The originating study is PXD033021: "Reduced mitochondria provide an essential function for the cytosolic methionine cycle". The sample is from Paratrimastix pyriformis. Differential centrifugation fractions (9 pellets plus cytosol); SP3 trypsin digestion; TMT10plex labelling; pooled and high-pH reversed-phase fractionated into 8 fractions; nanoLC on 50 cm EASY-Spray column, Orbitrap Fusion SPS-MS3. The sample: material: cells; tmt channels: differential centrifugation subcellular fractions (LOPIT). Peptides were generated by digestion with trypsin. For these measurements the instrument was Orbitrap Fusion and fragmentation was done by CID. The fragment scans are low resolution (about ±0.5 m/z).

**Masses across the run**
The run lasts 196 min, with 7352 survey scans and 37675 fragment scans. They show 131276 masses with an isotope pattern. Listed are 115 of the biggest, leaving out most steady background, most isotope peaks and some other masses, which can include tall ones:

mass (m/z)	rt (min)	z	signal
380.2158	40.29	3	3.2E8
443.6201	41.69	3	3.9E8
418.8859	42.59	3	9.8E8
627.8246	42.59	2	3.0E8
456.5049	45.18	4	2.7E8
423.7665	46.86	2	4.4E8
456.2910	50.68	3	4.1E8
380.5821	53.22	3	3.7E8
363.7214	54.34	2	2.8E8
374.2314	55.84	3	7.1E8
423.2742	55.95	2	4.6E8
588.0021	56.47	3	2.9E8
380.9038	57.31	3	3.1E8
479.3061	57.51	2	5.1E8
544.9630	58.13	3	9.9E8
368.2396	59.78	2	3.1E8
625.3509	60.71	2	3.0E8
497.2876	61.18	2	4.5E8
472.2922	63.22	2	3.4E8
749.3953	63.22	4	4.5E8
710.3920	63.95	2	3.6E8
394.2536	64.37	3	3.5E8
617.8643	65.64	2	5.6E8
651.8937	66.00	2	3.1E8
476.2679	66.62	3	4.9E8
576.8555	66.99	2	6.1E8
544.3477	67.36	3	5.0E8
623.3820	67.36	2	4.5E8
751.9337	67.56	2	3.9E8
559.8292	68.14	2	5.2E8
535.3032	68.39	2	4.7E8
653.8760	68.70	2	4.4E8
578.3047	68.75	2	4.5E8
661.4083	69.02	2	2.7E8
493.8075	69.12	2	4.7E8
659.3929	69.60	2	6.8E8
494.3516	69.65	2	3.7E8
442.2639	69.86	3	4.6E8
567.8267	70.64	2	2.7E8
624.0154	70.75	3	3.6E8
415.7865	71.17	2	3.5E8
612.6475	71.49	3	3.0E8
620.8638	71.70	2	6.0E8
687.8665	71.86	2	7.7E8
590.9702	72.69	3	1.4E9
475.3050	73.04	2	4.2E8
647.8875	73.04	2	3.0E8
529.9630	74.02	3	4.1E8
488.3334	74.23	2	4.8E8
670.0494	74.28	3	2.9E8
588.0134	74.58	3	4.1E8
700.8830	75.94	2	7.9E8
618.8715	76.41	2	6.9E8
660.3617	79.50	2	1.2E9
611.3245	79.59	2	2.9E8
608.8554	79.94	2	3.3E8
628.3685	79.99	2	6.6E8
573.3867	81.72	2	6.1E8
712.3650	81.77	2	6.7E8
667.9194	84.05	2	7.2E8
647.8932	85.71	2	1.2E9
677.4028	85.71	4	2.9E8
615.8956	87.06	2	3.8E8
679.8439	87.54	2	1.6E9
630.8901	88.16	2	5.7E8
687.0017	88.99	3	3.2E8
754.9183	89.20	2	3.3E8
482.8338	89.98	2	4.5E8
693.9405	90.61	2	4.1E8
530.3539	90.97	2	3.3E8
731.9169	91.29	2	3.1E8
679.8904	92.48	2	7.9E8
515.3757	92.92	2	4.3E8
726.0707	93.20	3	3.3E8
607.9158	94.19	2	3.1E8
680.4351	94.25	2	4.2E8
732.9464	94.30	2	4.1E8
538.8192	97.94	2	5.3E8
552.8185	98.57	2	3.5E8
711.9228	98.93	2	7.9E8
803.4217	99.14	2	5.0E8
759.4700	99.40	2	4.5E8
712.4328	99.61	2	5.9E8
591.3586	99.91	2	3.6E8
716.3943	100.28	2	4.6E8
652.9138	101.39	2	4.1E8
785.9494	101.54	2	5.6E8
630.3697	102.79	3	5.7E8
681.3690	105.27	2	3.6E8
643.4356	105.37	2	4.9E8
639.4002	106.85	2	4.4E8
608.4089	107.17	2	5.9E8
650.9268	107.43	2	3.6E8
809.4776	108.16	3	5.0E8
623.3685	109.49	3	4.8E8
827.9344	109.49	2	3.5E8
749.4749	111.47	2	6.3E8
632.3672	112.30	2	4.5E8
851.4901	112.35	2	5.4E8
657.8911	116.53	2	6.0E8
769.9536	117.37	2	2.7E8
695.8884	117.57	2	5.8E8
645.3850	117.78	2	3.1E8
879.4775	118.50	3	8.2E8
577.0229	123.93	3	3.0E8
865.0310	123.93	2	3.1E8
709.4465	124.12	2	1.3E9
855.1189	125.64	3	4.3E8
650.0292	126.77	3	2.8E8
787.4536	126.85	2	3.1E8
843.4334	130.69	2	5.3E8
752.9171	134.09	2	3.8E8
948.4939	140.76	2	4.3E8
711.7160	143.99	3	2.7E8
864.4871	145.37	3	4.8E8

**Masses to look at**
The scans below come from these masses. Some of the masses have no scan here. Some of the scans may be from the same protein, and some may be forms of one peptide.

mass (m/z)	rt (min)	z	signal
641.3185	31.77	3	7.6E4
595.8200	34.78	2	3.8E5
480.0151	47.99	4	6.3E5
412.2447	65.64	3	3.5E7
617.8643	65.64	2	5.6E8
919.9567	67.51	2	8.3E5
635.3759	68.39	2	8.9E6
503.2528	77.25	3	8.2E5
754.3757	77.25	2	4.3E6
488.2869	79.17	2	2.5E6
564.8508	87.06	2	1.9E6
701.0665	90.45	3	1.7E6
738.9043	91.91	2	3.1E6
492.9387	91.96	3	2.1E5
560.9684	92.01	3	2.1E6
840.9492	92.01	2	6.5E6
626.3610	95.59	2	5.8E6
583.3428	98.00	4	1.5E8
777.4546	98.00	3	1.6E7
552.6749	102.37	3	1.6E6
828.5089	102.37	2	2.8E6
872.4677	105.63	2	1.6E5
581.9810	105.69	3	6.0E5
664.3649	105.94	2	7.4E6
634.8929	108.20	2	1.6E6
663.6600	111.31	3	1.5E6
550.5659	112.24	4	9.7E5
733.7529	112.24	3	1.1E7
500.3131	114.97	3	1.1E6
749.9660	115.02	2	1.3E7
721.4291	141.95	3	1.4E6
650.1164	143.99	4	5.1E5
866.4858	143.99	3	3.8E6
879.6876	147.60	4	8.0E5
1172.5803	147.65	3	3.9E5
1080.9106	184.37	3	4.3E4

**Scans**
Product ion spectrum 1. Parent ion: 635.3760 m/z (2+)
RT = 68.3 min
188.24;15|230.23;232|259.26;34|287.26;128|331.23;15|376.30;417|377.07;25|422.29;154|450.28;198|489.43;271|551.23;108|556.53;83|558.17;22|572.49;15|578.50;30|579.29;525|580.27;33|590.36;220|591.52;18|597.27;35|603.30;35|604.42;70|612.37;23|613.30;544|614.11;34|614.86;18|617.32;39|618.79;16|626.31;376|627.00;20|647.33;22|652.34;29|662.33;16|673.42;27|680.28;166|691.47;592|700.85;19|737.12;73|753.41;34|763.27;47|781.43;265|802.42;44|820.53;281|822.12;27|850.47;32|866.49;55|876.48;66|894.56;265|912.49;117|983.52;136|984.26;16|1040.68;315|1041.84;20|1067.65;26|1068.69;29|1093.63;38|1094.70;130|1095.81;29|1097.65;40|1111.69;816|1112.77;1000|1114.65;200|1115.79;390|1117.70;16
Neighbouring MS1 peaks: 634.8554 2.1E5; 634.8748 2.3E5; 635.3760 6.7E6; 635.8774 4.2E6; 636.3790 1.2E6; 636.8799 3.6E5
Peak labels: y1 +K[+229.1629] = 376.30, y2 +L = 489.43, y3 +T = 590.36, y4 +T = 691.47, y5 +E = 820.53, y6 +Y = 983.52, b1 +[+229.1629]-G = 287.26, b2 +Y = 450.28, b3 +E = 579.29, b4 +T = 680.28, b5 +T = 781.43, b6 +L = 894.56, y4-H2O = 673.42, y5-H2O = 802.42, b4-H2O = 662.33, b6-H2O = 876.48, a1 = 259.26, a2 = 422.29, a3 = 551.23, a4 = 652.34, a5 = 753.41, a6 = 866.49, prec-H2O²⁺ = 626.31, b3 iso1 = 580.27, y3 iso1 = 591.52
Peptide matches: {"[+229.1629]-GYETTLK[+229.1629]": "secure"}
Protein: SPFH domain/band 7 family protein (PAPYR_5091, A0ABQ8UII3)

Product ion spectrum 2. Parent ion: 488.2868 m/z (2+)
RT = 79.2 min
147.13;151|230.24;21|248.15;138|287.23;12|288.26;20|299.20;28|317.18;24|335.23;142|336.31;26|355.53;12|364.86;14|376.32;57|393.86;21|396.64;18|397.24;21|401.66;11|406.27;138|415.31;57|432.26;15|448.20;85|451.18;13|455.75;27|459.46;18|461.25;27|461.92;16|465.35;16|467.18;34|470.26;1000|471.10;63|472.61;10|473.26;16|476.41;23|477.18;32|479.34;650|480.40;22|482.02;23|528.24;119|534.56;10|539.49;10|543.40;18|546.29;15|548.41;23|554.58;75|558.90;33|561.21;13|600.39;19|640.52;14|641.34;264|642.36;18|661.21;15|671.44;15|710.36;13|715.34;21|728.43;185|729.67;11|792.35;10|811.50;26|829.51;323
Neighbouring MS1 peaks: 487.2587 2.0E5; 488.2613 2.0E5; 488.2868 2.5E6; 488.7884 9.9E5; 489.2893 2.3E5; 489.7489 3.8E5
Peak labels: y1 +Q = 147.13, y2 +T = 248.15, y3 +S = 335.23, y4 +L = 448.20, b2 +[+229.1629]-NA = 415.31, b3 +I = 528.24, b4 +L = 641.34, b5 +S = 728.43, b6 +T = 829.51, y3-H2O = 317.18, b2-H2O = 397.24, b6-H2O = 811.50, prec-H2O²⁺ = 479.34, b4 iso1 = 642.36
Peptide matches: {"[+229.1629]-NAILSTQ": "favoured"}
Protein: SPFH domain/band 7 family protein (PAPYR_5091, A0ABQ8UII3), if the peptide is right

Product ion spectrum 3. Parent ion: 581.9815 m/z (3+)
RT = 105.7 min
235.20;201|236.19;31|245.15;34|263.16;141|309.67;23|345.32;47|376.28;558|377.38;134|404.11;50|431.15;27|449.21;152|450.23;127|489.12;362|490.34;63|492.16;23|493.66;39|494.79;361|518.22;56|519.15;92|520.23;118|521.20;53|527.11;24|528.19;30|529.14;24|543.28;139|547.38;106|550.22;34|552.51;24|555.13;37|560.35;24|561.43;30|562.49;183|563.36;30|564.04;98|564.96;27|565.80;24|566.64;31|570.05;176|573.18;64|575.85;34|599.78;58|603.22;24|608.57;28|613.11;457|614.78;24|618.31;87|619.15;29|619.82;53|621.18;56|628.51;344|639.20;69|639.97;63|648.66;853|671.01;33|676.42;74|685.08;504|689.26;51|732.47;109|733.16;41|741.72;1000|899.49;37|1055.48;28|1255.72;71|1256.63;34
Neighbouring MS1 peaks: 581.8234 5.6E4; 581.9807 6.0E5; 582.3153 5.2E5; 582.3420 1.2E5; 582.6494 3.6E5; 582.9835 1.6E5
Peak labels: y1 +K[+229.1629] = 376.28, y2 +L = 489.12, y3 +E = 618.31, y6 +PIA = 899.49, y8²⁺ +SH = 562.49, y9²⁺ +T = 613.11, y10²⁺ +A = 648.66, y11²⁺ +W = 741.72, y11³⁺ = 494.79, b2 +DF = 263.16, b3 +W = 449.21, b4 +A = 520.23, b5 +T = 621.18, b9 = 1055.48, b9²⁺ = 528.19, b10²⁺ +A = 564.04, b11 +E = 1255.72, b11²⁺ = 628.51, b12²⁺ +L = 685.08, y11-H2O²⁺ = 732.47, b3-H2O = 431.15, b5-H2O = 603.22, a2 = 235.20, y7²⁺ or b9-H2O²⁺ = 519.15, y1 iso1 = 377.38, b4 iso1 = 521.20, y3 iso1 = 619.15, b11 iso1 = 1256.63
Peptide matches: {"DFWATSHPIAELK[+229.1629]": "secure"}
Protein: 40S ribosomal protein S10 (PAPYR_6032, A0ABQ8UG20)

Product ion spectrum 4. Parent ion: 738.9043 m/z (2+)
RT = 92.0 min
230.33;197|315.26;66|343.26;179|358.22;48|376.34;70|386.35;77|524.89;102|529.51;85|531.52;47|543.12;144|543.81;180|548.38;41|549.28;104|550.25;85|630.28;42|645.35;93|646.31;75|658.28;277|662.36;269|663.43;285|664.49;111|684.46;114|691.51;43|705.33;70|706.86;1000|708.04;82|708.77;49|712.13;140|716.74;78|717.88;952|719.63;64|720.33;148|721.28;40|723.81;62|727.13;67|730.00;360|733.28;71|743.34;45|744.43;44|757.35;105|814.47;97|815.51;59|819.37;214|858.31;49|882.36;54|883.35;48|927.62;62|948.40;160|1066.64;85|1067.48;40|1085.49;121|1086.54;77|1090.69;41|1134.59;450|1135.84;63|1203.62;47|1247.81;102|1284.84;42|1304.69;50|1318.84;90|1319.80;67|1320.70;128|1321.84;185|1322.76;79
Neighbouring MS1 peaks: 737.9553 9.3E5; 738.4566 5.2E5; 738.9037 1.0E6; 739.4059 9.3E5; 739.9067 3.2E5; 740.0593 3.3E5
Peak labels: y7 = 720.33, y8 +V = 819.37, y9 +E = 948.40, y10 +W = 1134.59, b1 +[+229.1629]-I = 343.26, b3 +WE = 658.28, b4 +V = 757.35, b5 +T = 858.31, b9 = 1203.62, a1 = 315.26, a3 = 630.28, prec-H2O²⁺ = 730.00, y7 iso1 = 721.28
Peptide matches: {"[+229.1629]-IWEVTSNGSVR": "secure"}
Protein: WD40 repeat protein (PAPYR_5930, A0ABQ8UIX0)

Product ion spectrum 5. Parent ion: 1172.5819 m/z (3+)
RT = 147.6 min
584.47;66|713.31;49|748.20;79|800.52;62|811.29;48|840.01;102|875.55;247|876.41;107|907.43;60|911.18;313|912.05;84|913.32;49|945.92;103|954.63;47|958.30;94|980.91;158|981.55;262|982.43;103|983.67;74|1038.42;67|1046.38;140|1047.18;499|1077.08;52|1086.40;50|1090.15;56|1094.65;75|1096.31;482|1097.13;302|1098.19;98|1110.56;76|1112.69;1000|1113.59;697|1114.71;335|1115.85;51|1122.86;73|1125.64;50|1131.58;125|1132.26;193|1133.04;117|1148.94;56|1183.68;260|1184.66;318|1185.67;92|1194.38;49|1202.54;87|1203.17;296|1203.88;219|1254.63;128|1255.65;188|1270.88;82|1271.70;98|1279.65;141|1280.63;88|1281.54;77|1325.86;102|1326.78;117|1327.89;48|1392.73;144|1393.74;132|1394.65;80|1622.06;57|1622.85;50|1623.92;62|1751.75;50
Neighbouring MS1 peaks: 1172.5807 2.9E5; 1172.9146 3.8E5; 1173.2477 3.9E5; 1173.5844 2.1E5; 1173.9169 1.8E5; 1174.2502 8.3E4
Peak labels: y9 = 800.52, y13 = 1112.69, y14 +A = 1183.68, y15 +A = 1254.63, y16 +A = 1325.86, b5 = 907.43, b6 +M = 1038.42, b9 +AGL = 1279.65, b10 +L = 1392.73, b18²⁺ = 1046.38, b19²⁺ +V = 1096.31, b20²⁺ +A = 1131.58, b22²⁺ +AA = 1202.54, y13-H2O = 1094.65, b20-H2O²⁺ = 1122.86, b24-H2O²⁺ = 1270.88, b15²⁺ or y22-NH3²⁺ = 911.18, y13 iso1 = 1113.59, b9 iso1 = 1280.63, b10 iso1 = 1393.74
Peptide matches: {"[+229.1629]-EC[+57.0215]C[+57.0215]VEMAGLLTQGAASALVAAAPGGTSGGPAAGQR": "probable"}
Protein: Signal recognition particle subunit SRP68 (PAPYR_11330, A0ABQ8U6U6)

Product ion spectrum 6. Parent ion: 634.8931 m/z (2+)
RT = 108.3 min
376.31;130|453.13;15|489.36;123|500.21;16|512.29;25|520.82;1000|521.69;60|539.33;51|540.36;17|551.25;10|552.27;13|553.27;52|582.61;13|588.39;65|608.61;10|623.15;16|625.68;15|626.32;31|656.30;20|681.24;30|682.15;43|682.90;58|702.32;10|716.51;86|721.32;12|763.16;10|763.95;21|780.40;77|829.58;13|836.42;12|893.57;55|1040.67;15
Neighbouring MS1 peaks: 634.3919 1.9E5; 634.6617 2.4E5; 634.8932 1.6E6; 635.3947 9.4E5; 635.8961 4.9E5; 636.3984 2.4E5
Peak labels: y1 +K[+229.1629] = 376.31, y2 +I = 489.36, y3 +V = 588.39, y4 +Q = 716.51, y7²⁺ +PNL = 520.82, b5 = 553.27, b6 +Q = 681.24, b7 +V = 780.40, b8 +I = 893.57
Peptide matches: {"DIPNLQVIK[+229.1629]": "secure"}
Protein: 40S ribosomal protein S10 (PAPYR_6032, A0ABQ8UG20)

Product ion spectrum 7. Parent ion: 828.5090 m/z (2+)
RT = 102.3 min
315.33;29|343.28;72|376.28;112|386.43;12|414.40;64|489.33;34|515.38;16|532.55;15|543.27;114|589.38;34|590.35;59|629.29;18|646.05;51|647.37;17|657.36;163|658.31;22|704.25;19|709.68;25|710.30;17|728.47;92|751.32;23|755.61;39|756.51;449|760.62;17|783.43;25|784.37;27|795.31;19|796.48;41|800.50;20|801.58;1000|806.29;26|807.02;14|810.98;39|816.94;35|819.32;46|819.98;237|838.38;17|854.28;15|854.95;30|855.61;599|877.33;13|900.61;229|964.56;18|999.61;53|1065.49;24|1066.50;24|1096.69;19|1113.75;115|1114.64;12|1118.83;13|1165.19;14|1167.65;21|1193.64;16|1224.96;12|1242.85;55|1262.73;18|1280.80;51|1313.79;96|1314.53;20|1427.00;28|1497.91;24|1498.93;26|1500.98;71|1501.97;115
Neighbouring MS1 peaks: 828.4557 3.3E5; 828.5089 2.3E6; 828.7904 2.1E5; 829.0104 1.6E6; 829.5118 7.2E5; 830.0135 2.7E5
Peak labels: y1 +K[+229.1629] = 376.28, y2 +L = 489.33, y3 +T = 590.35, y5 +PN = 801.58, y6 +V = 900.61, y7 +V = 999.61, y8 +N = 1113.75, y9 +E = 1242.85, y10 +A = 1313.79, b1 +[+229.1629]-L = 343.28, b2 +A = 414.40, b3 +E = 543.27, b4 +N = 657.36, b5 +V = 756.51, b6 +V = 855.61, b9 +PNT = 1167.65, b10 +L = 1280.80, b10-H2O = 1262.73, a1 = 315.33, a3 = 515.38, a5 = 728.47, b4 iso1 = 658.31, y8 iso1 = 1114.64
Peptide matches: {"[+229.1629]-LAENVVPNTLK[+229.1629]": "secure"}
Protein: 40S ribosomal protein S10 (PAPYR_6032, A0ABQ8UG20)

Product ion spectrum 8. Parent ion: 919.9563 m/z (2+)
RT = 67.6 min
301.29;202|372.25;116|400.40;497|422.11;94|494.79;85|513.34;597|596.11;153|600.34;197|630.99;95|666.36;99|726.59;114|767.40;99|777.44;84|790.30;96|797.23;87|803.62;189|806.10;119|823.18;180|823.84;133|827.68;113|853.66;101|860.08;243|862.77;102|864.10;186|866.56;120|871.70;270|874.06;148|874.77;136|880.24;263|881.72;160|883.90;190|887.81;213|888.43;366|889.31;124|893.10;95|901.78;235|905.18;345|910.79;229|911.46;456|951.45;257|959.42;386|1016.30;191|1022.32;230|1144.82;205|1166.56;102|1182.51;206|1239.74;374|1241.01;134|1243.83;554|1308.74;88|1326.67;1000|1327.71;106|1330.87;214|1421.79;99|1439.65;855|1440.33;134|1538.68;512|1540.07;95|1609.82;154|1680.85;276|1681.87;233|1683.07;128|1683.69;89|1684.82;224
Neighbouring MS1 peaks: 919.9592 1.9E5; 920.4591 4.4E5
Peak labels: y3 +SC[+57.0215]R = 422.11, y5 +SS = 596.11, y8 +GAV = 823.18, y9 +G = 880.24, y10 +A = 951.45, y11 +A = 1022.32, y12 +C[+57.0215] = 1182.51, y13 +G = 1239.74, y14 +S = 1326.67, y15 +L = 1439.65, y16 +V = 1538.68, b1 +[+229.1629]-A = 301.29, b2 +V = 400.40, b3 +L = 513.34, b4 +S = 600.34, b7 +GC[+57.0215]A = 888.43, b8 +A = 959.42, b12 = 1243.83, b13 +S = 1330.87, a2 = 372.25, prec-H2O²⁺ = 910.79, b7 iso1 = 889.31, y14 iso1 = 1327.71
Peptide matches: {"[+229.1629]-AVLSGC[+57.0215]AAGGAVSSSC[+57.0215]R": "secure"}
Protein: Uncharacterized protein (PAPYR_10063, A0ABQ8U8G9)

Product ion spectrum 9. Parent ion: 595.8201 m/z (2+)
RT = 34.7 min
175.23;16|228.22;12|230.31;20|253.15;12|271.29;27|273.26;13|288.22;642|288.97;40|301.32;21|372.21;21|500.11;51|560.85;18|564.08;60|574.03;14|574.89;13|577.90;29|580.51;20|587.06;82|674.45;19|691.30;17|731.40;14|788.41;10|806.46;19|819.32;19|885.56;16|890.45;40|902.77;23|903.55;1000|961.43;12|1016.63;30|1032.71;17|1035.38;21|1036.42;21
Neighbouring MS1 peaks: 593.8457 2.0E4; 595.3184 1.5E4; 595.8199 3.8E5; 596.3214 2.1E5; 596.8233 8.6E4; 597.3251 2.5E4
Peak labels: y2 +LR = 288.22, y9 = 890.45, b1 +[+229.1629]-A = 301.32, b2 +A = 372.21, b6 = 731.40, b7 +G = 788.41, b8 +D = 903.55, b9 +L = 1016.63, y2-NH3 = 271.29, prec-H2O²⁺ = 587.06
Peptide matches: {"[+229.1629]-AAQSSGGDLR": "secure"}
Protein: Signal recognition particle subunit SRP68 (PAPYR_11330, A0ABQ8U6U6)

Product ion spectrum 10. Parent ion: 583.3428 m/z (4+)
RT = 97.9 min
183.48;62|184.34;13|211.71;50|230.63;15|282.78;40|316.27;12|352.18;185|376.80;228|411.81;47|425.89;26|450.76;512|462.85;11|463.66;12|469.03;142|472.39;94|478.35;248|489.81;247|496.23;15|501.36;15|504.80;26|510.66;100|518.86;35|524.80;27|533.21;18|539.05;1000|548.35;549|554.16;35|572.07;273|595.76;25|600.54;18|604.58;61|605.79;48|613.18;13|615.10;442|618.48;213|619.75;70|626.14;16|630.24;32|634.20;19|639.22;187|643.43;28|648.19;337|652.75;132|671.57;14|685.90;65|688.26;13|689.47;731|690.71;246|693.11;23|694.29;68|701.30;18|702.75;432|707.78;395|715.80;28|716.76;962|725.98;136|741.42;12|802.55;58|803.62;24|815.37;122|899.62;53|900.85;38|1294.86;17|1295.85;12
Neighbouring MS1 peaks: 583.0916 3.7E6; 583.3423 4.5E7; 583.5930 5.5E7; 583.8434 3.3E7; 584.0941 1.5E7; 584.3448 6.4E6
Peak labels: y2 +LK[+229.1629] = 489.81, y3 +E = 618.48, y4 +A = 689.47, y5 +I = 802.55, y6 +P = 899.62, y6²⁺ = 450.76, y12²⁺ = 815.37, b2 +[+229.1629]-K[+229.1629]D = 702.75, b2²⁺ = 352.18, b7 = 1294.86, b7²⁺ = 648.19, b8²⁺ +H = 716.76, b8³⁺ = 478.35, b10³⁺ +PI = 548.35, b11³⁺ +A = 572.07, b12³⁺ +E = 615.10, b13³⁺ +L = 652.75, b7-H2O²⁺ = 639.22, b8-H2O²⁺ = 707.78, y2-NH3 or b8-H2O³⁺ = 472.39, b9³⁺ or y7-NH3²⁺ = 510.66, y5 iso1 = 803.62
Peptide matches: {"[+229.1629]-K[+229.1629]DFWATSHPIAELK[+229.1629]": "secure"}
Protein: 40S ribosomal protein S10 (PAPYR_6032, A0ABQ8UG20)

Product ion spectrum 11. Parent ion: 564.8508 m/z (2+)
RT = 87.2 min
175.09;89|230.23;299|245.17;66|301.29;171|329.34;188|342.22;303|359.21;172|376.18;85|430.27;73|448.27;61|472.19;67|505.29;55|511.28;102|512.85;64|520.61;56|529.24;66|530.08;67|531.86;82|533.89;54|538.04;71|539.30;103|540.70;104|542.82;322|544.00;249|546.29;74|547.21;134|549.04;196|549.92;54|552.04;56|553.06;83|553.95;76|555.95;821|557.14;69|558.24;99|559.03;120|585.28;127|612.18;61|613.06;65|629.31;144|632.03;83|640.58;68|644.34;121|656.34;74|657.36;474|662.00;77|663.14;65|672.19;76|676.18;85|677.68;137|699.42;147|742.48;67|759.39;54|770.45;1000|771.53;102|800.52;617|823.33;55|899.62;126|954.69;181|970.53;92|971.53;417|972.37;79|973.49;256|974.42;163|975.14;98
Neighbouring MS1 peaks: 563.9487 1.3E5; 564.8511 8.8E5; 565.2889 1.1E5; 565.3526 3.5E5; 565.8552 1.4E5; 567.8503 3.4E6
Peak labels: y1 +R = 175.09, y4 +ALA = 430.27, y5 +Q = 558.24, y6 +V = 657.36, y6²⁺ = 329.34, y7 +L = 770.45, b2 +[+229.1629]-EL = 472.19, b4 +VQ = 699.42, b7 +ALA = 954.69, y3-NH3 = 342.22, a5 = 742.48, b1 or y3 = 359.21, prec-H2O²⁺ = 555.95, y7 iso1 = 771.53
Peptide matches: {"[+229.1629]-ELVQALAR": "probable"}
Protein: Uncharacterized protein (PAPYR_942, A0ABQ8UZV1)

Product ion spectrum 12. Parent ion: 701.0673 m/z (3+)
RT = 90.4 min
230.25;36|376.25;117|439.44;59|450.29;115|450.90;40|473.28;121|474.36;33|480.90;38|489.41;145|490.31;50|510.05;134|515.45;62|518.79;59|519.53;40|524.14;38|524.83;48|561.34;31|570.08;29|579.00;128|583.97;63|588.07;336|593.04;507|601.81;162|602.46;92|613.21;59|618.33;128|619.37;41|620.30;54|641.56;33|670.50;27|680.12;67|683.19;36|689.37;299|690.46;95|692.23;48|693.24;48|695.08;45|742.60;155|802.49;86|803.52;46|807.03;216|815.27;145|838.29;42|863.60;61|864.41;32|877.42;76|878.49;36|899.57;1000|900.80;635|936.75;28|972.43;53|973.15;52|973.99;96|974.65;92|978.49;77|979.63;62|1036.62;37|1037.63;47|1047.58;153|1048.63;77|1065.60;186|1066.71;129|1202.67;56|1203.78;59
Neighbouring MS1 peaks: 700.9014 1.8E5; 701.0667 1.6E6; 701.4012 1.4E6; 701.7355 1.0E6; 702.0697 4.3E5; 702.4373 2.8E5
Compared with scan 10, this peptide measures about 229.16 Da lighter. Shared peaks include scan 10's y2, y3, y4, y5, y6, y6²⁺ and y12²⁺. Moved by the same mass, divided by the ion's charge: that scan's b2 to 473.28, b7 to 1065.60, b8²⁺ to 601.81.
Peak labels: y1 +K[+229.1629] = 376.25, y2 +L = 489.41, y3 +E = 618.33, y4 +A = 689.37, y5 +I = 802.49, y6 +P = 899.57, y6²⁺ = 450.29, y7 +H = 1036.62, y7²⁺ = 518.79, y12²⁺ = 815.27, b2 +K[+229.1629]D = 473.28, b3 +F = 620.30, b5 +WA = 877.42, b6 +T = 978.49, b7 +S = 1065.60, b8 +H = 1202.67, b8²⁺ = 601.81, b11²⁺ +PIA = 742.60, b12²⁺ +E = 807.03, y7-H2O²⁺ = 510.05, b7-H2O = 1047.58, b8-H2O²⁺ = 593.04, b2 iso1 = 474.36, y2 iso1 = 490.31, y3 iso1 = 619.37, y4 iso1 = 690.46, y5 iso1 = 803.52, b5 iso1 = 878.49, b7-H2O iso1 = 1048.63, b7 iso1 = 1066.71
Peptide matches: {"K[+229.1629]DFWATSHPIAELK[+229.1629]": "favoured", "[+229.1629]-KDFWATSHPIAELK[+229.1629]": "outside chance"}
Localization is not certain.
Protein: 40S ribosomal protein S10 (PAPYR_6032, A0ABQ8UG20)

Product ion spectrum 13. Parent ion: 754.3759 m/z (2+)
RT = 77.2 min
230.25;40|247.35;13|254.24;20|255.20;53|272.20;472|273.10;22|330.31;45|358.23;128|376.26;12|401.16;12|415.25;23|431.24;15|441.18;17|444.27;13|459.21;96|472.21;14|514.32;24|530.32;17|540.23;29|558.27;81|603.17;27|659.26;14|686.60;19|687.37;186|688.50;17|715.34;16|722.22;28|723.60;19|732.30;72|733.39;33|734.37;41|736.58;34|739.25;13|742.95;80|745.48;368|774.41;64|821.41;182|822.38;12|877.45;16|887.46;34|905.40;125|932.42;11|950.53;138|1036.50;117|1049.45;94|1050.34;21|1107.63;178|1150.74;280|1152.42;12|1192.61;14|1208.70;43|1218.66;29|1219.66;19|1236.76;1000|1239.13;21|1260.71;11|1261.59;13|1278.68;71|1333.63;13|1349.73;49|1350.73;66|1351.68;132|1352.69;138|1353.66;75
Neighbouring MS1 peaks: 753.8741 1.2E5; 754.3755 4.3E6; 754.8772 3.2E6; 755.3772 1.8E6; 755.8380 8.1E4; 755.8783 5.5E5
Peak labels: y2 +PR = 272.20, y3 +E = 401.16, y4 +A = 472.21, y5 +M = 603.17, y6 +M = 734.37, y7 +S = 821.41, y8 +E = 950.53, y9 +V = 1049.45, b1 +[+229.1629]-Q = 358.23, b2 +T = 459.21, b3 +V = 558.27, b4 +E = 687.37, b5 +S = 774.41, b6 +M = 905.40, b7 +M = 1036.50, b8 +A = 1107.63, b9 +E = 1236.76, b10 +P = 1333.63, y2-H2O = 254.24, y2-NH3 = 255.20, y8-H2O = 932.42, b3-H2O = 540.23, b6-H2O = 887.46, b9-H2O = 1218.66, a1 = 330.31, a2 = 431.24, a3 = 530.32, prec-H2O²⁺ = 745.48, b4 iso1 = 688.50, y7 iso1 = 822.38, y9 iso1 = 1050.34, b9-H2O iso1 = 1219.66
Peptide matches: {"[+229.1629]-QTVESMMAEPR": "secure"}
Protein: ABM domain-containing protein (PAPYR_4513, A0ABQ8URU5)

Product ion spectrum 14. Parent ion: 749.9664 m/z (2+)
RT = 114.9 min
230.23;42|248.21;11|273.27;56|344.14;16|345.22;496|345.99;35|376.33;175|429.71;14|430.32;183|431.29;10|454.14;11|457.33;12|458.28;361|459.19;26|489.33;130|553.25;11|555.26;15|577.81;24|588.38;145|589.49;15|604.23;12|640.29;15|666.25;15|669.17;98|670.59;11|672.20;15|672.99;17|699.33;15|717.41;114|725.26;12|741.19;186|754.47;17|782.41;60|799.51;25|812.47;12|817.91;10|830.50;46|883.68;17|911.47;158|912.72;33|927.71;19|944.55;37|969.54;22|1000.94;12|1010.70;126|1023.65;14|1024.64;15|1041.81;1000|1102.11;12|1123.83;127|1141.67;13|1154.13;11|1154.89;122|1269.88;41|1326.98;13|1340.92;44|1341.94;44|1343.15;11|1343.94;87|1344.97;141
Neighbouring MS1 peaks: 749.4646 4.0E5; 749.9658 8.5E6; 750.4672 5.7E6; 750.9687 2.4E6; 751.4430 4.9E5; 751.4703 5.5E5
Compared with scan 6, the neutral mass is about 230.15 Da heavier. Shared peaks include that scan's y1, y2 and y3. Shifted by that mass: scan 6's b6 to 911.47, b7 to 1010.70.
Peak labels: y1 +K[+229.1629] = 376.33, y2 +I = 489.33, y3 +V = 588.38, y4 +Q[+0.9840] = 717.41, y5 +L = 830.50, y6 +N = 944.55, y7 +P = 1041.81, y8 +I = 1154.89, y8²⁺ = 577.81, b1 +[+229.1629]-D = 345.22, b2 +I = 458.28, b4 +PN = 669.17, b5 +L = 782.41, b6 +Q[+0.9840] = 911.47, b7 +V = 1010.70, a2 = 430.32, prec-H2O²⁺ = 741.19, b2 iso1 = 459.19, y3 iso1 = 589.49
Peptide matches: {"[+229.1629]-DIPNLQ[+0.9840]VIK[+229.1629]": "secure"}
Protein: 40S ribosomal protein S10 (PAPYR_6032, A0ABQ8UG20)

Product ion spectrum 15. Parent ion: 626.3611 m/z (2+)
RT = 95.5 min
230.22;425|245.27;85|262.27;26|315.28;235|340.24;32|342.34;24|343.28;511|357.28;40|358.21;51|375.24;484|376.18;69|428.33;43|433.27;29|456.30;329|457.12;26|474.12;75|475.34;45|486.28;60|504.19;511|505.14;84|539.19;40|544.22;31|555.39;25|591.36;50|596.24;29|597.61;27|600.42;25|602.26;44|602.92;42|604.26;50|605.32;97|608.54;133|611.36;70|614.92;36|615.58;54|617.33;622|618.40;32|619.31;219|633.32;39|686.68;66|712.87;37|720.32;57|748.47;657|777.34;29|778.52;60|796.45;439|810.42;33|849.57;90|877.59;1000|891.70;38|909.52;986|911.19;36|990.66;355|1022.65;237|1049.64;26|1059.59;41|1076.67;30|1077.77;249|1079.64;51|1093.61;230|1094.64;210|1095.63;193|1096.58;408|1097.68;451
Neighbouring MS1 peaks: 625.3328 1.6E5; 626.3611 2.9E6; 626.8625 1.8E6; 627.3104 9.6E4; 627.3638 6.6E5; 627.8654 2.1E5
Peak labels: y2 +SR = 262.27, y3 +L = 375.24, y4 +E = 504.19, y5 +E = 633.32, y6 +Y = 796.45, y7 +I = 909.52, b1 +[+229.1629]-I = 343.28, b2 +I = 456.30, b3 +Y = 619.31, b4 +E = 748.47, b5 +E = 877.59, b6 +L = 990.66, b7 +S = 1077.77, y2-NH3 = 245.27, y3-H2O = 357.28, y3-NH3 = 358.21, y4-H2O = 486.28, y6-H2O = 778.52, b7-H2O = 1059.59, a1 = 315.28, a2 = 428.33, a3 = 591.36, a5 = 849.57, a7 = 1049.64, prec-H2O²⁺ = 617.33, y3 iso1 = 376.18, b2 iso1 = 457.12, y4 iso1 = 505.14
Peptide matches: {"[+229.1629]-IIYEELSR": "secure"}
Protein: Signal recognition particle subunit SRP68 (PAPYR_11330, A0ABQ8U6U6)

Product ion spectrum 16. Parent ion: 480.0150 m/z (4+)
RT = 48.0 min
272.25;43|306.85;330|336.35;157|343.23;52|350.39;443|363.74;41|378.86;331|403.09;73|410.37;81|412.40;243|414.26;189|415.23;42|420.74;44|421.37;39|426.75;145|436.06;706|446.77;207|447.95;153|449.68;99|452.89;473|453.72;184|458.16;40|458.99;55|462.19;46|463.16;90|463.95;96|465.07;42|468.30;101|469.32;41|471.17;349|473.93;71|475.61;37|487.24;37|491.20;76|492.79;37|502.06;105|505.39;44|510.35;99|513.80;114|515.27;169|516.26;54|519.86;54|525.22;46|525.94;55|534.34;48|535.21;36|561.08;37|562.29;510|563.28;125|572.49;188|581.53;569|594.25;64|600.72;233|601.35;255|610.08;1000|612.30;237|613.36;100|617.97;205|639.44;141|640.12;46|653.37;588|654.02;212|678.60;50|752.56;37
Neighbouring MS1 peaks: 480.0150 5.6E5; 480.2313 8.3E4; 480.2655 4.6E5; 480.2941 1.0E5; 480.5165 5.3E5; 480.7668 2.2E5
Peak labels: y2 +PR = 272.25, y3 +A = 343.23, y4 +A = 414.26, y5 +T = 515.27, y6 +P = 612.30, y6²⁺ = 306.85, y11²⁺ = 581.53, y12²⁺ +G = 610.08, y13³⁺ +H = 452.89, b3 +[+229.1629]-FGG = 491.20, b4 +A = 562.29, b5²⁺ +H = 350.39, b6²⁺ +G = 378.86, b8²⁺ +PR = 505.39, b10²⁺ +PQ = 617.97, b10³⁺ = 412.40, b11²⁺ +A = 653.37, b11³⁺ = 436.06, b13²⁺ +PT = 752.56, y4 iso1 = 415.23, y5 iso1 = 516.26, b4 iso1 = 563.28, y6 iso1 = 613.36
Peptide matches: {"[+229.1629]-FGGAHGPRPQAPTAAPR": "secure"}
Protein: Pumilio 5 (PAPYR_7762, A0ABQ8UDS5)

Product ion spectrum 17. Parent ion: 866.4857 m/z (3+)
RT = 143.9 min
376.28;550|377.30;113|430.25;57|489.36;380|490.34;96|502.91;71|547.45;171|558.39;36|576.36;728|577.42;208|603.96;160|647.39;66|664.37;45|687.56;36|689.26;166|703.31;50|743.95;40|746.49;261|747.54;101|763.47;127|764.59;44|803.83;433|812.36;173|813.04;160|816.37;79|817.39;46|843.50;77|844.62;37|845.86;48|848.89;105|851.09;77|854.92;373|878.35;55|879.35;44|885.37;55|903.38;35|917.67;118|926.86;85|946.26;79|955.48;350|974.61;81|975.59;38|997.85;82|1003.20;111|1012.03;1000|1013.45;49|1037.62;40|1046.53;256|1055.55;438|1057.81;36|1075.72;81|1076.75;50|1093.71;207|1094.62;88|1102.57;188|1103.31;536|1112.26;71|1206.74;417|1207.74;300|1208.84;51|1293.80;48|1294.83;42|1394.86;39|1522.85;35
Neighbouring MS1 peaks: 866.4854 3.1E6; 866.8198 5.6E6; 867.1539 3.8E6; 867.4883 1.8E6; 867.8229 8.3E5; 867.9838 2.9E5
Peak labels: y1 +K[+229.1629] = 376.28, y2 +L = 489.36, y3 +S = 576.36, y5 +GL = 746.49, y7 +LD = 974.61, y8 +T = 1075.72, b2 +[+229.1629]-TV = 430.25, b4 +SF = 664.37, b5 +V = 763.47, b6 +D = 878.35, b9 +SGA = 1093.71, b9²⁺ = 547.45, b10 +I = 1206.74, b10²⁺ = 603.96, b11 +S = 1293.80, b12 +T = 1394.86, b13 +Q = 1522.85, b14²⁺ +T = 812.36, b16²⁺ +LD = 926.86, b17²⁺ +G = 955.48, b18²⁺ +L = 1012.03, b19²⁺ +S = 1055.55, y3-H2O = 558.39, y6-H2O = 843.50, y11-H2O²⁺ = 687.56, y12-H2O²⁺ = 743.95, b16-H2O²⁺ = 917.67, b20-H2O²⁺ = 1102.57, b19-H2O²⁺ or b19-NH3²⁺ = 1046.53, y1 iso1 = 377.30, y2 iso1 = 490.34, y3 iso1 = 577.42, y5 iso1 = 747.54, b5 iso1 = 764.59, y6-H2O iso1 = 844.62, y7 iso1 = 975.59, y8 iso1 = 1076.75, b9 iso1 = 1094.62, b10 iso1 = 1207.74, b11 iso1 = 1294.83
Peptide matches: {"[+229.1629]-TVSFVDSGAISTQTLDGLSLK[+229.1629]": "secure"}
Protein: SPFH domain/band 7 family protein (PAPYR_5091, A0ABQ8UII3)

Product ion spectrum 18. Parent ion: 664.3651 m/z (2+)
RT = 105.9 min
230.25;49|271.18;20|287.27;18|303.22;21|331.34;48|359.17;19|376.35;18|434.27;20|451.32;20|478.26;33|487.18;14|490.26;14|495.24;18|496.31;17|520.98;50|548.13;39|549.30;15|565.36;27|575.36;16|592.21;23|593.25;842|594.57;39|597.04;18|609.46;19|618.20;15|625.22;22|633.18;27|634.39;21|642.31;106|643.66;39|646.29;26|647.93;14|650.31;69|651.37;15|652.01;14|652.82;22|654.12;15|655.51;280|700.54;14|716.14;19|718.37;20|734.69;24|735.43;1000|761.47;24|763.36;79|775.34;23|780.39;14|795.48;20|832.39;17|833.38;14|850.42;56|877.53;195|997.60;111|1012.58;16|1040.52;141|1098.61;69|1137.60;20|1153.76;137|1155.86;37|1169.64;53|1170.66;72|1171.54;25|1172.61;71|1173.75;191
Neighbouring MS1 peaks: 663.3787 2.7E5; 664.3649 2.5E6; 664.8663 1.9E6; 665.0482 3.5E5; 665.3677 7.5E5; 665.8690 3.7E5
Peak labels: y3 +YLR = 451.32, y6 +GLN = 735.43, y7 +D = 850.42, y8 +F = 997.60, b1 +[+229.1629]-T = 331.34, b2 +F = 478.26, b3 +D = 593.25, b4 +G = 650.31, b5 +L = 763.36, b6 +N = 877.53, b7 +Y = 1040.52, b8 +L = 1153.76, y2-NH3 = 271.18, y3-NH3 = 434.27, a1 = 303.22, prec-H2O²⁺ = 655.51, b4 iso1 = 651.37
Peptide matches: {"[+229.1629]-TFDGLNYLR": "secure"}
Protein: 40S ribosomal protein S10 (PAPYR_6032, A0ABQ8UG20)

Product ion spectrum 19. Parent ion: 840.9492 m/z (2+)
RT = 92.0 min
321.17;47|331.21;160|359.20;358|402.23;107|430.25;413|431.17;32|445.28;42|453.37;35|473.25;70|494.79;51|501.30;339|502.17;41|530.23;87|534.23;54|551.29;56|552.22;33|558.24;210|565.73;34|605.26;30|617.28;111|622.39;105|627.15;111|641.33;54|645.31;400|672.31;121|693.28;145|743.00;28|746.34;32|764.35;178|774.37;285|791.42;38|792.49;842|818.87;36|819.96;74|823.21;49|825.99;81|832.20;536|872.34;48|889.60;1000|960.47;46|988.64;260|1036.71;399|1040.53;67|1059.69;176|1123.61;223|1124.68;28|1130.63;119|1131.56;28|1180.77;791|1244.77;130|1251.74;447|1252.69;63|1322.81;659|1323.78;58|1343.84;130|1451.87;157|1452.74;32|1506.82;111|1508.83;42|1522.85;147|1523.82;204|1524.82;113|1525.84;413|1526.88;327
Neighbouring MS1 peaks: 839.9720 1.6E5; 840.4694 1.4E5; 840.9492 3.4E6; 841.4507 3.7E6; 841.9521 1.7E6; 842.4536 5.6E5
Peak labels: y4 = 551.29, y5 +A = 622.39, y6 +A = 693.28, y8 +PV = 889.60, y9 +F = 1036.71, y10 +S = 1123.61, y11 +G = 1180.77, y12 +A = 1251.74, y13 +A = 1322.81, b1 +[+229.1629]-E = 359.20, b2 +A = 430.25, b3 +A = 501.30, b4 +G = 558.24, b5 +S = 645.31, b8 +FPV = 988.64, b9 +A = 1059.69, b10 +A = 1130.63, b11 +N = 1244.77, b12 +V = 1343.84, b13 +Y = 1506.82, y2-NH3 = 321.17, y4-NH3 = 534.23, y5-NH3 = 605.26, b6-H2O = 774.37, a1 = 331.21, a2 = 402.23, a3 = 473.25, a4 = 530.23, a6 = 764.35, a5 or y12-H2O²⁺ = 617.28, y7 or b6 = 792.49, prec-H2O²⁺ = 832.20, b2 iso1 = 431.17, b3 iso1 = 502.17, y10 iso1 = 1124.68, b10 iso1 = 1131.56, y12 iso1 = 1252.69, y13 iso1 = 1323.78
Peptide matches: {"[+229.1629]-EAAGSFPVAANVYR": "secure"}
Protein: Signal recognition particle subunit SRP68 (PAPYR_11330, A0ABQ8U6U6)

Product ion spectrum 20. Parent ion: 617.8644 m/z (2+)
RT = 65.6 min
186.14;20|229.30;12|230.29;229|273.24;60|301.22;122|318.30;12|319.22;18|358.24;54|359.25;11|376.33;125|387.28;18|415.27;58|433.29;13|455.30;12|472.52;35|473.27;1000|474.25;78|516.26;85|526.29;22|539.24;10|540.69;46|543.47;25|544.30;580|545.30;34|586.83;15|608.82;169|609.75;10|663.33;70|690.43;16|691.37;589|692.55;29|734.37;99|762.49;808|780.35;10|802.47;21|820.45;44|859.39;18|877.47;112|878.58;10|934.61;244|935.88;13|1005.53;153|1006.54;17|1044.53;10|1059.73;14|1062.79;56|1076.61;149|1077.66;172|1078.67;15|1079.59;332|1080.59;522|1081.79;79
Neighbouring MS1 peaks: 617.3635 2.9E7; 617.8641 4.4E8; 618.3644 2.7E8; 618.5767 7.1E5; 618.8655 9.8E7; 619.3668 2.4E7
Peak labels: y1 +K[+229.1629] = 376.33, y2 +P = 473.27, y5 +EFA = 820.45, y6 +G = 877.47, y7 +G = 934.61, b1 +[+229.1629]-A = 301.22, b3 +GG = 415.27, b6 +EFA = 762.49, y5-H2O = 802.47, a1 = 273.24, a4 = 516.26, a5 = 663.33, a6 = 734.37, b4 or y3 = 544.30, y4 or b5 = 691.37, prec-H2O²⁺ = 608.82, y2 iso1 = 474.25, y6 iso1 = 878.58
Peptide matches: {"[+229.1629]-AGGEFAPK[+229.1629]": "secure"}
Protein: 40S ribosomal protein S10 (PAPYR_6032, A0ABQ8UG20)

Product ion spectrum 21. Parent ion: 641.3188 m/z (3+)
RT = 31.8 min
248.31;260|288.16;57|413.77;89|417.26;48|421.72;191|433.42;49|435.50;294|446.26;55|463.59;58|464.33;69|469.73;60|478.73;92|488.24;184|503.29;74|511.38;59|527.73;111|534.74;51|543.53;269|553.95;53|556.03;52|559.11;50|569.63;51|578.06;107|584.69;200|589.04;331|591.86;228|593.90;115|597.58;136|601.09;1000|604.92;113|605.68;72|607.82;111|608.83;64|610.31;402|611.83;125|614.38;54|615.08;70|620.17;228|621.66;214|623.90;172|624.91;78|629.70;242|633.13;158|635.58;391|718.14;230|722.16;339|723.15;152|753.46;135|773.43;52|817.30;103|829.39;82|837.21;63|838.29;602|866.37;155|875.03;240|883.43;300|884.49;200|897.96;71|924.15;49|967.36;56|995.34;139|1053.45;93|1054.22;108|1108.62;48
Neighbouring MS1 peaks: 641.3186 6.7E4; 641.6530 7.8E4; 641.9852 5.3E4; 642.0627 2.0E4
Peak labels: none
Peptide matches: not identified

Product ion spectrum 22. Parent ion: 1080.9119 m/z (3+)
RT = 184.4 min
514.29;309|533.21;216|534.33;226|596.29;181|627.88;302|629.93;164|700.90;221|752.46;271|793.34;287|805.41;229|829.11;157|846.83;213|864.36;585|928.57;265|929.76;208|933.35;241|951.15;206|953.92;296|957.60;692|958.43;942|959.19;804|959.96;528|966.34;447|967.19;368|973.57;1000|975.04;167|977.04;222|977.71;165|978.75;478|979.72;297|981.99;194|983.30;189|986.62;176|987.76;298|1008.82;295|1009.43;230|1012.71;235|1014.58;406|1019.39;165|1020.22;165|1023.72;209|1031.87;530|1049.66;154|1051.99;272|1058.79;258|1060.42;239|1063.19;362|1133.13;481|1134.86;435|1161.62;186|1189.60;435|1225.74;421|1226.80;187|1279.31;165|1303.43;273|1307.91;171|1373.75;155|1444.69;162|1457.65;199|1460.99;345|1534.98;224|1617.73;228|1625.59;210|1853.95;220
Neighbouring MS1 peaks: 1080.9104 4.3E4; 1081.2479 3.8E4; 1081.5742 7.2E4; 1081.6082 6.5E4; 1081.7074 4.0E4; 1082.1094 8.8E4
Peak labels: y4 = 533.21, y6 +M[+15.9949]L = 793.34, y7 +A = 864.36, y8 +L = 977.71, y10 +AL = 1161.62, y14 = 1617.73, y17²⁺ +DQA = 966.34, b8 = 957.60, b22²⁺ = 1189.60
Peptide matches: {"[+229.1629]-IVMAQGGAPPSADQALTLEALLAM[+15.9949]LTQER": "probable"}
Protein: Signal recognition particle subunit SRP68 (PAPYR_11330, A0ABQ8U6U6)

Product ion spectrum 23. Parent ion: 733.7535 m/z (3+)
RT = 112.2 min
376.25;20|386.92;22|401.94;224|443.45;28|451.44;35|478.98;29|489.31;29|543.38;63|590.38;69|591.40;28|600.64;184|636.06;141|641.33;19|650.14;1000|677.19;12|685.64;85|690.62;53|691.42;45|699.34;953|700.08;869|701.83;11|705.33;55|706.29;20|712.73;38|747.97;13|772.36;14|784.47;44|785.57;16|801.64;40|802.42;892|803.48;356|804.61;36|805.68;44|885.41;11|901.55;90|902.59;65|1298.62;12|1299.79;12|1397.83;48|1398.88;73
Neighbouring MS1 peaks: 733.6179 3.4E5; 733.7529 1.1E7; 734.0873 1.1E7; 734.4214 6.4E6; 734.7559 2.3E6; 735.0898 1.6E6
Compared with scan 7, the neutral mass is about 543.24 Da heavier. Shared peaks include scan 7's y1, y2 and y3.
Peak labels: y1 +K[+229.1629] = 376.25, y2 +L = 489.31, y3 +T = 590.38, y4 +N[+0.9840] = 705.33, y5 +P = 802.42, y5²⁺ = 401.94, y6 +V = 901.55, y6²⁺ = 451.44, b4 = 772.36, b4²⁺ = 386.92, b5 +L = 885.41, b5²⁺ = 443.45, b6²⁺ +A = 478.98, b7²⁺ +E = 543.38, b8²⁺ +N = 600.64, b9 +V = 1298.62, b9²⁺ = 650.14, b10 +V = 1397.83, b10²⁺ = 699.34, b12²⁺ +PN[+0.9840] = 805.68, y5-H2O = 784.47, y4 iso1 = 706.29, y5-H2O iso1 = 785.57, y5 iso1 = 803.48, y6 iso1 = 902.59, b9 iso1 = 1299.79
Peptide matches: {"[+229.1629]-EYLHLAENVVPN[+0.9840]TLK[+229.1629]": "secure"}
Protein: 40S ribosomal protein S10 (PAPYR_6032, A0ABQ8UG20)

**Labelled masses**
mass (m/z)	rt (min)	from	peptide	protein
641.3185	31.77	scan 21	not assigned	-
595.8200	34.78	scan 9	[+229.1629]-AAQSSGGDLR	Signal recognition particle subunit SRP68 (A0ABQ8U6U6)
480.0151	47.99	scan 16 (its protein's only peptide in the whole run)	[+229.1629]-FGGAHGPRPQAPTAAPR	Pumilio 5 (A0ABQ8UDS5) (rests on one peptide)
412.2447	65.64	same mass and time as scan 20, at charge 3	[+229.1629]-AGGEFAPK[+229.1629]	40S ribosomal protein S10 (A0ABQ8UG20)
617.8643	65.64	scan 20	[+229.1629]-AGGEFAPK[+229.1629]	40S ribosomal protein S10 (A0ABQ8UG20)
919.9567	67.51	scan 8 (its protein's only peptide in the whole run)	[+229.1629]-AVLSGC[+57.0215]AAGGAVSSSC[+57.0215]R	Uncharacterized protein (A0ABQ8U8G9) (rests on one peptide)
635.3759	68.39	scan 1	[+229.1629]-GYETTLK[+229.1629]	SPFH domain/band 7 family protein (A0ABQ8UII3)
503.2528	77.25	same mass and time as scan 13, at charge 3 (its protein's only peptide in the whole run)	[+229.1629]-QTVESMMAEPR	ABM domain-containing protein (A0ABQ8URU5) (rests on one peptide)
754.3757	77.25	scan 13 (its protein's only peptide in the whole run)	[+229.1629]-QTVESMMAEPR	ABM domain-containing protein (A0ABQ8URU5) (rests on one peptide)
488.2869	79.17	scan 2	[+229.1629]-NAILSTQ (uncertain)	SPFH domain/band 7 family protein (A0ABQ8UII3), if the peptide is right
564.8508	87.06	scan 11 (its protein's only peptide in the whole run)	[+229.1629]-ELVQALAR	Uncharacterized protein (A0ABQ8UZV1) (rests on one peptide)
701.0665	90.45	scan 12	K[+229.1629]DFWATSHPIAELK[+229.1629] (site uncertain)	40S ribosomal protein S10 (A0ABQ8UG20)
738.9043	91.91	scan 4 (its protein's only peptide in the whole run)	[+229.1629]-IWEVTSNGSVR	WD40 repeat protein (A0ABQ8UIX0) (rests on one peptide)
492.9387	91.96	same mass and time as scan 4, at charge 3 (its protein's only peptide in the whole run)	[+229.1629]-IWEVTSNGSVR	WD40 repeat protein (A0ABQ8UIX0) (rests on one peptide)
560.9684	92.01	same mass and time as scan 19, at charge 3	[+229.1629]-EAAGSFPVAANVYR	Signal recognition particle subunit SRP68 (A0ABQ8U6U6)
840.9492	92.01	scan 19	[+229.1629]-EAAGSFPVAANVYR	Signal recognition particle subunit SRP68 (A0ABQ8U6U6)
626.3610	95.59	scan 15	[+229.1629]-IIYEELSR	Signal recognition particle subunit SRP68 (A0ABQ8U6U6)
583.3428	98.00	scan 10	[+229.1629]-K[+229.1629]DFWATSHPIAELK[+229.1629]	40S ribosomal protein S10 (A0ABQ8UG20)
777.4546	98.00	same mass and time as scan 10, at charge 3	[+229.1629]-K[+229.1629]DFWATSHPIAELK[+229.1629]	40S ribosomal protein S10 (A0ABQ8UG20)
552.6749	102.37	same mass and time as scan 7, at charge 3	[+229.1629]-LAENVVPNTLK[+229.1629]	40S ribosomal protein S10 (A0ABQ8UG20)
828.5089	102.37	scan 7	[+229.1629]-LAENVVPNTLK[+229.1629]	40S ribosomal protein S10 (A0ABQ8UG20)
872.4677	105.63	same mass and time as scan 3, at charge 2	DFWATSHPIAELK[+229.1629]	40S ribosomal protein S10 (A0ABQ8UG20)
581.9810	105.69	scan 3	DFWATSHPIAELK[+229.1629]	40S ribosomal protein S10 (A0ABQ8UG20)
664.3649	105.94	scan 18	[+229.1629]-TFDGLNYLR	40S ribosomal protein S10 (A0ABQ8UG20)
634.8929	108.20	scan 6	DIPNLQVIK[+229.1629]	40S ribosomal protein S10 (A0ABQ8UG20)
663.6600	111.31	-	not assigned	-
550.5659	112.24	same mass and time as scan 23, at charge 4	[+229.1629]-EYLHLAENVVPN[+0.9840]TLK[+229.1629]	40S ribosomal protein S10 (A0ABQ8UG20)
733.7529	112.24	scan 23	[+229.1629]-EYLHLAENVVPN[+0.9840]TLK[+229.1629]	40S ribosomal protein S10 (A0ABQ8UG20)
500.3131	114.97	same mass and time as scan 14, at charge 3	[+229.1629]-DIPNLQ[+0.9840]VIK[+229.1629]	40S ribosomal protein S10 (A0ABQ8UG20)
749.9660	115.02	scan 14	[+229.1629]-DIPNLQ[+0.9840]VIK[+229.1629]	40S ribosomal protein S10 (A0ABQ8UG20)
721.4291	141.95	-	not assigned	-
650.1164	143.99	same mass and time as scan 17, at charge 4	[+229.1629]-TVSFVDSGAISTQTLDGLSLK[+229.1629]	SPFH domain/band 7 family protein (A0ABQ8UII3)
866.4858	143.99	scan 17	[+229.1629]-TVSFVDSGAISTQTLDGLSLK[+229.1629]	SPFH domain/band 7 family protein (A0ABQ8UII3)
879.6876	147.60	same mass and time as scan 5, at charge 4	[+229.1629]-EC[+57.0215]C[+57.0215]VEMAGLLTQGAASALVAAAPGGTSGGPAAGQR	Signal recognition particle subunit SRP68 (A0ABQ8U6U6)
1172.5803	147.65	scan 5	[+229.1629]-EC[+57.0215]C[+57.0215]VEMAGLLTQGAASALVAAAPGGTSGGPAAGQR	Signal recognition particle subunit SRP68 (A0ABQ8U6U6)
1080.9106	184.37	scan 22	[+229.1629]-IVMAQGGAPPSADQALTLEALLAM[+15.9949]LTQER	Signal recognition particle subunit SRP68 (A0ABQ8U6U6)

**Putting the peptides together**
- Scans 1 and 17: 2 peptides of SPFH domain/band 7 family protein (PAPYR_5091, A0ABQ8UII3). These scans cover residues 502-522 and 546-552 of its 729 residues. Scan 2 may belong here too.
- Scans 3, 6, 7, 10, 12, 14, 18, 20 and 23: 7 peptides of 40S ribosomal protein S10 (PAPYR_6032, A0ABQ8UG20). These scans cover residues 93-115, 140-163 and 198-205 of its 221 residues.
- Scans 5, 9, 15, 19 and 22: 5 peptides of Signal recognition particle subunit SRP68 (PAPYR_11330, A0ABQ8U6U6). These scans cover residues 98-107, 172-179, 207-235, 526-560 and 766-779 of its 838 residues.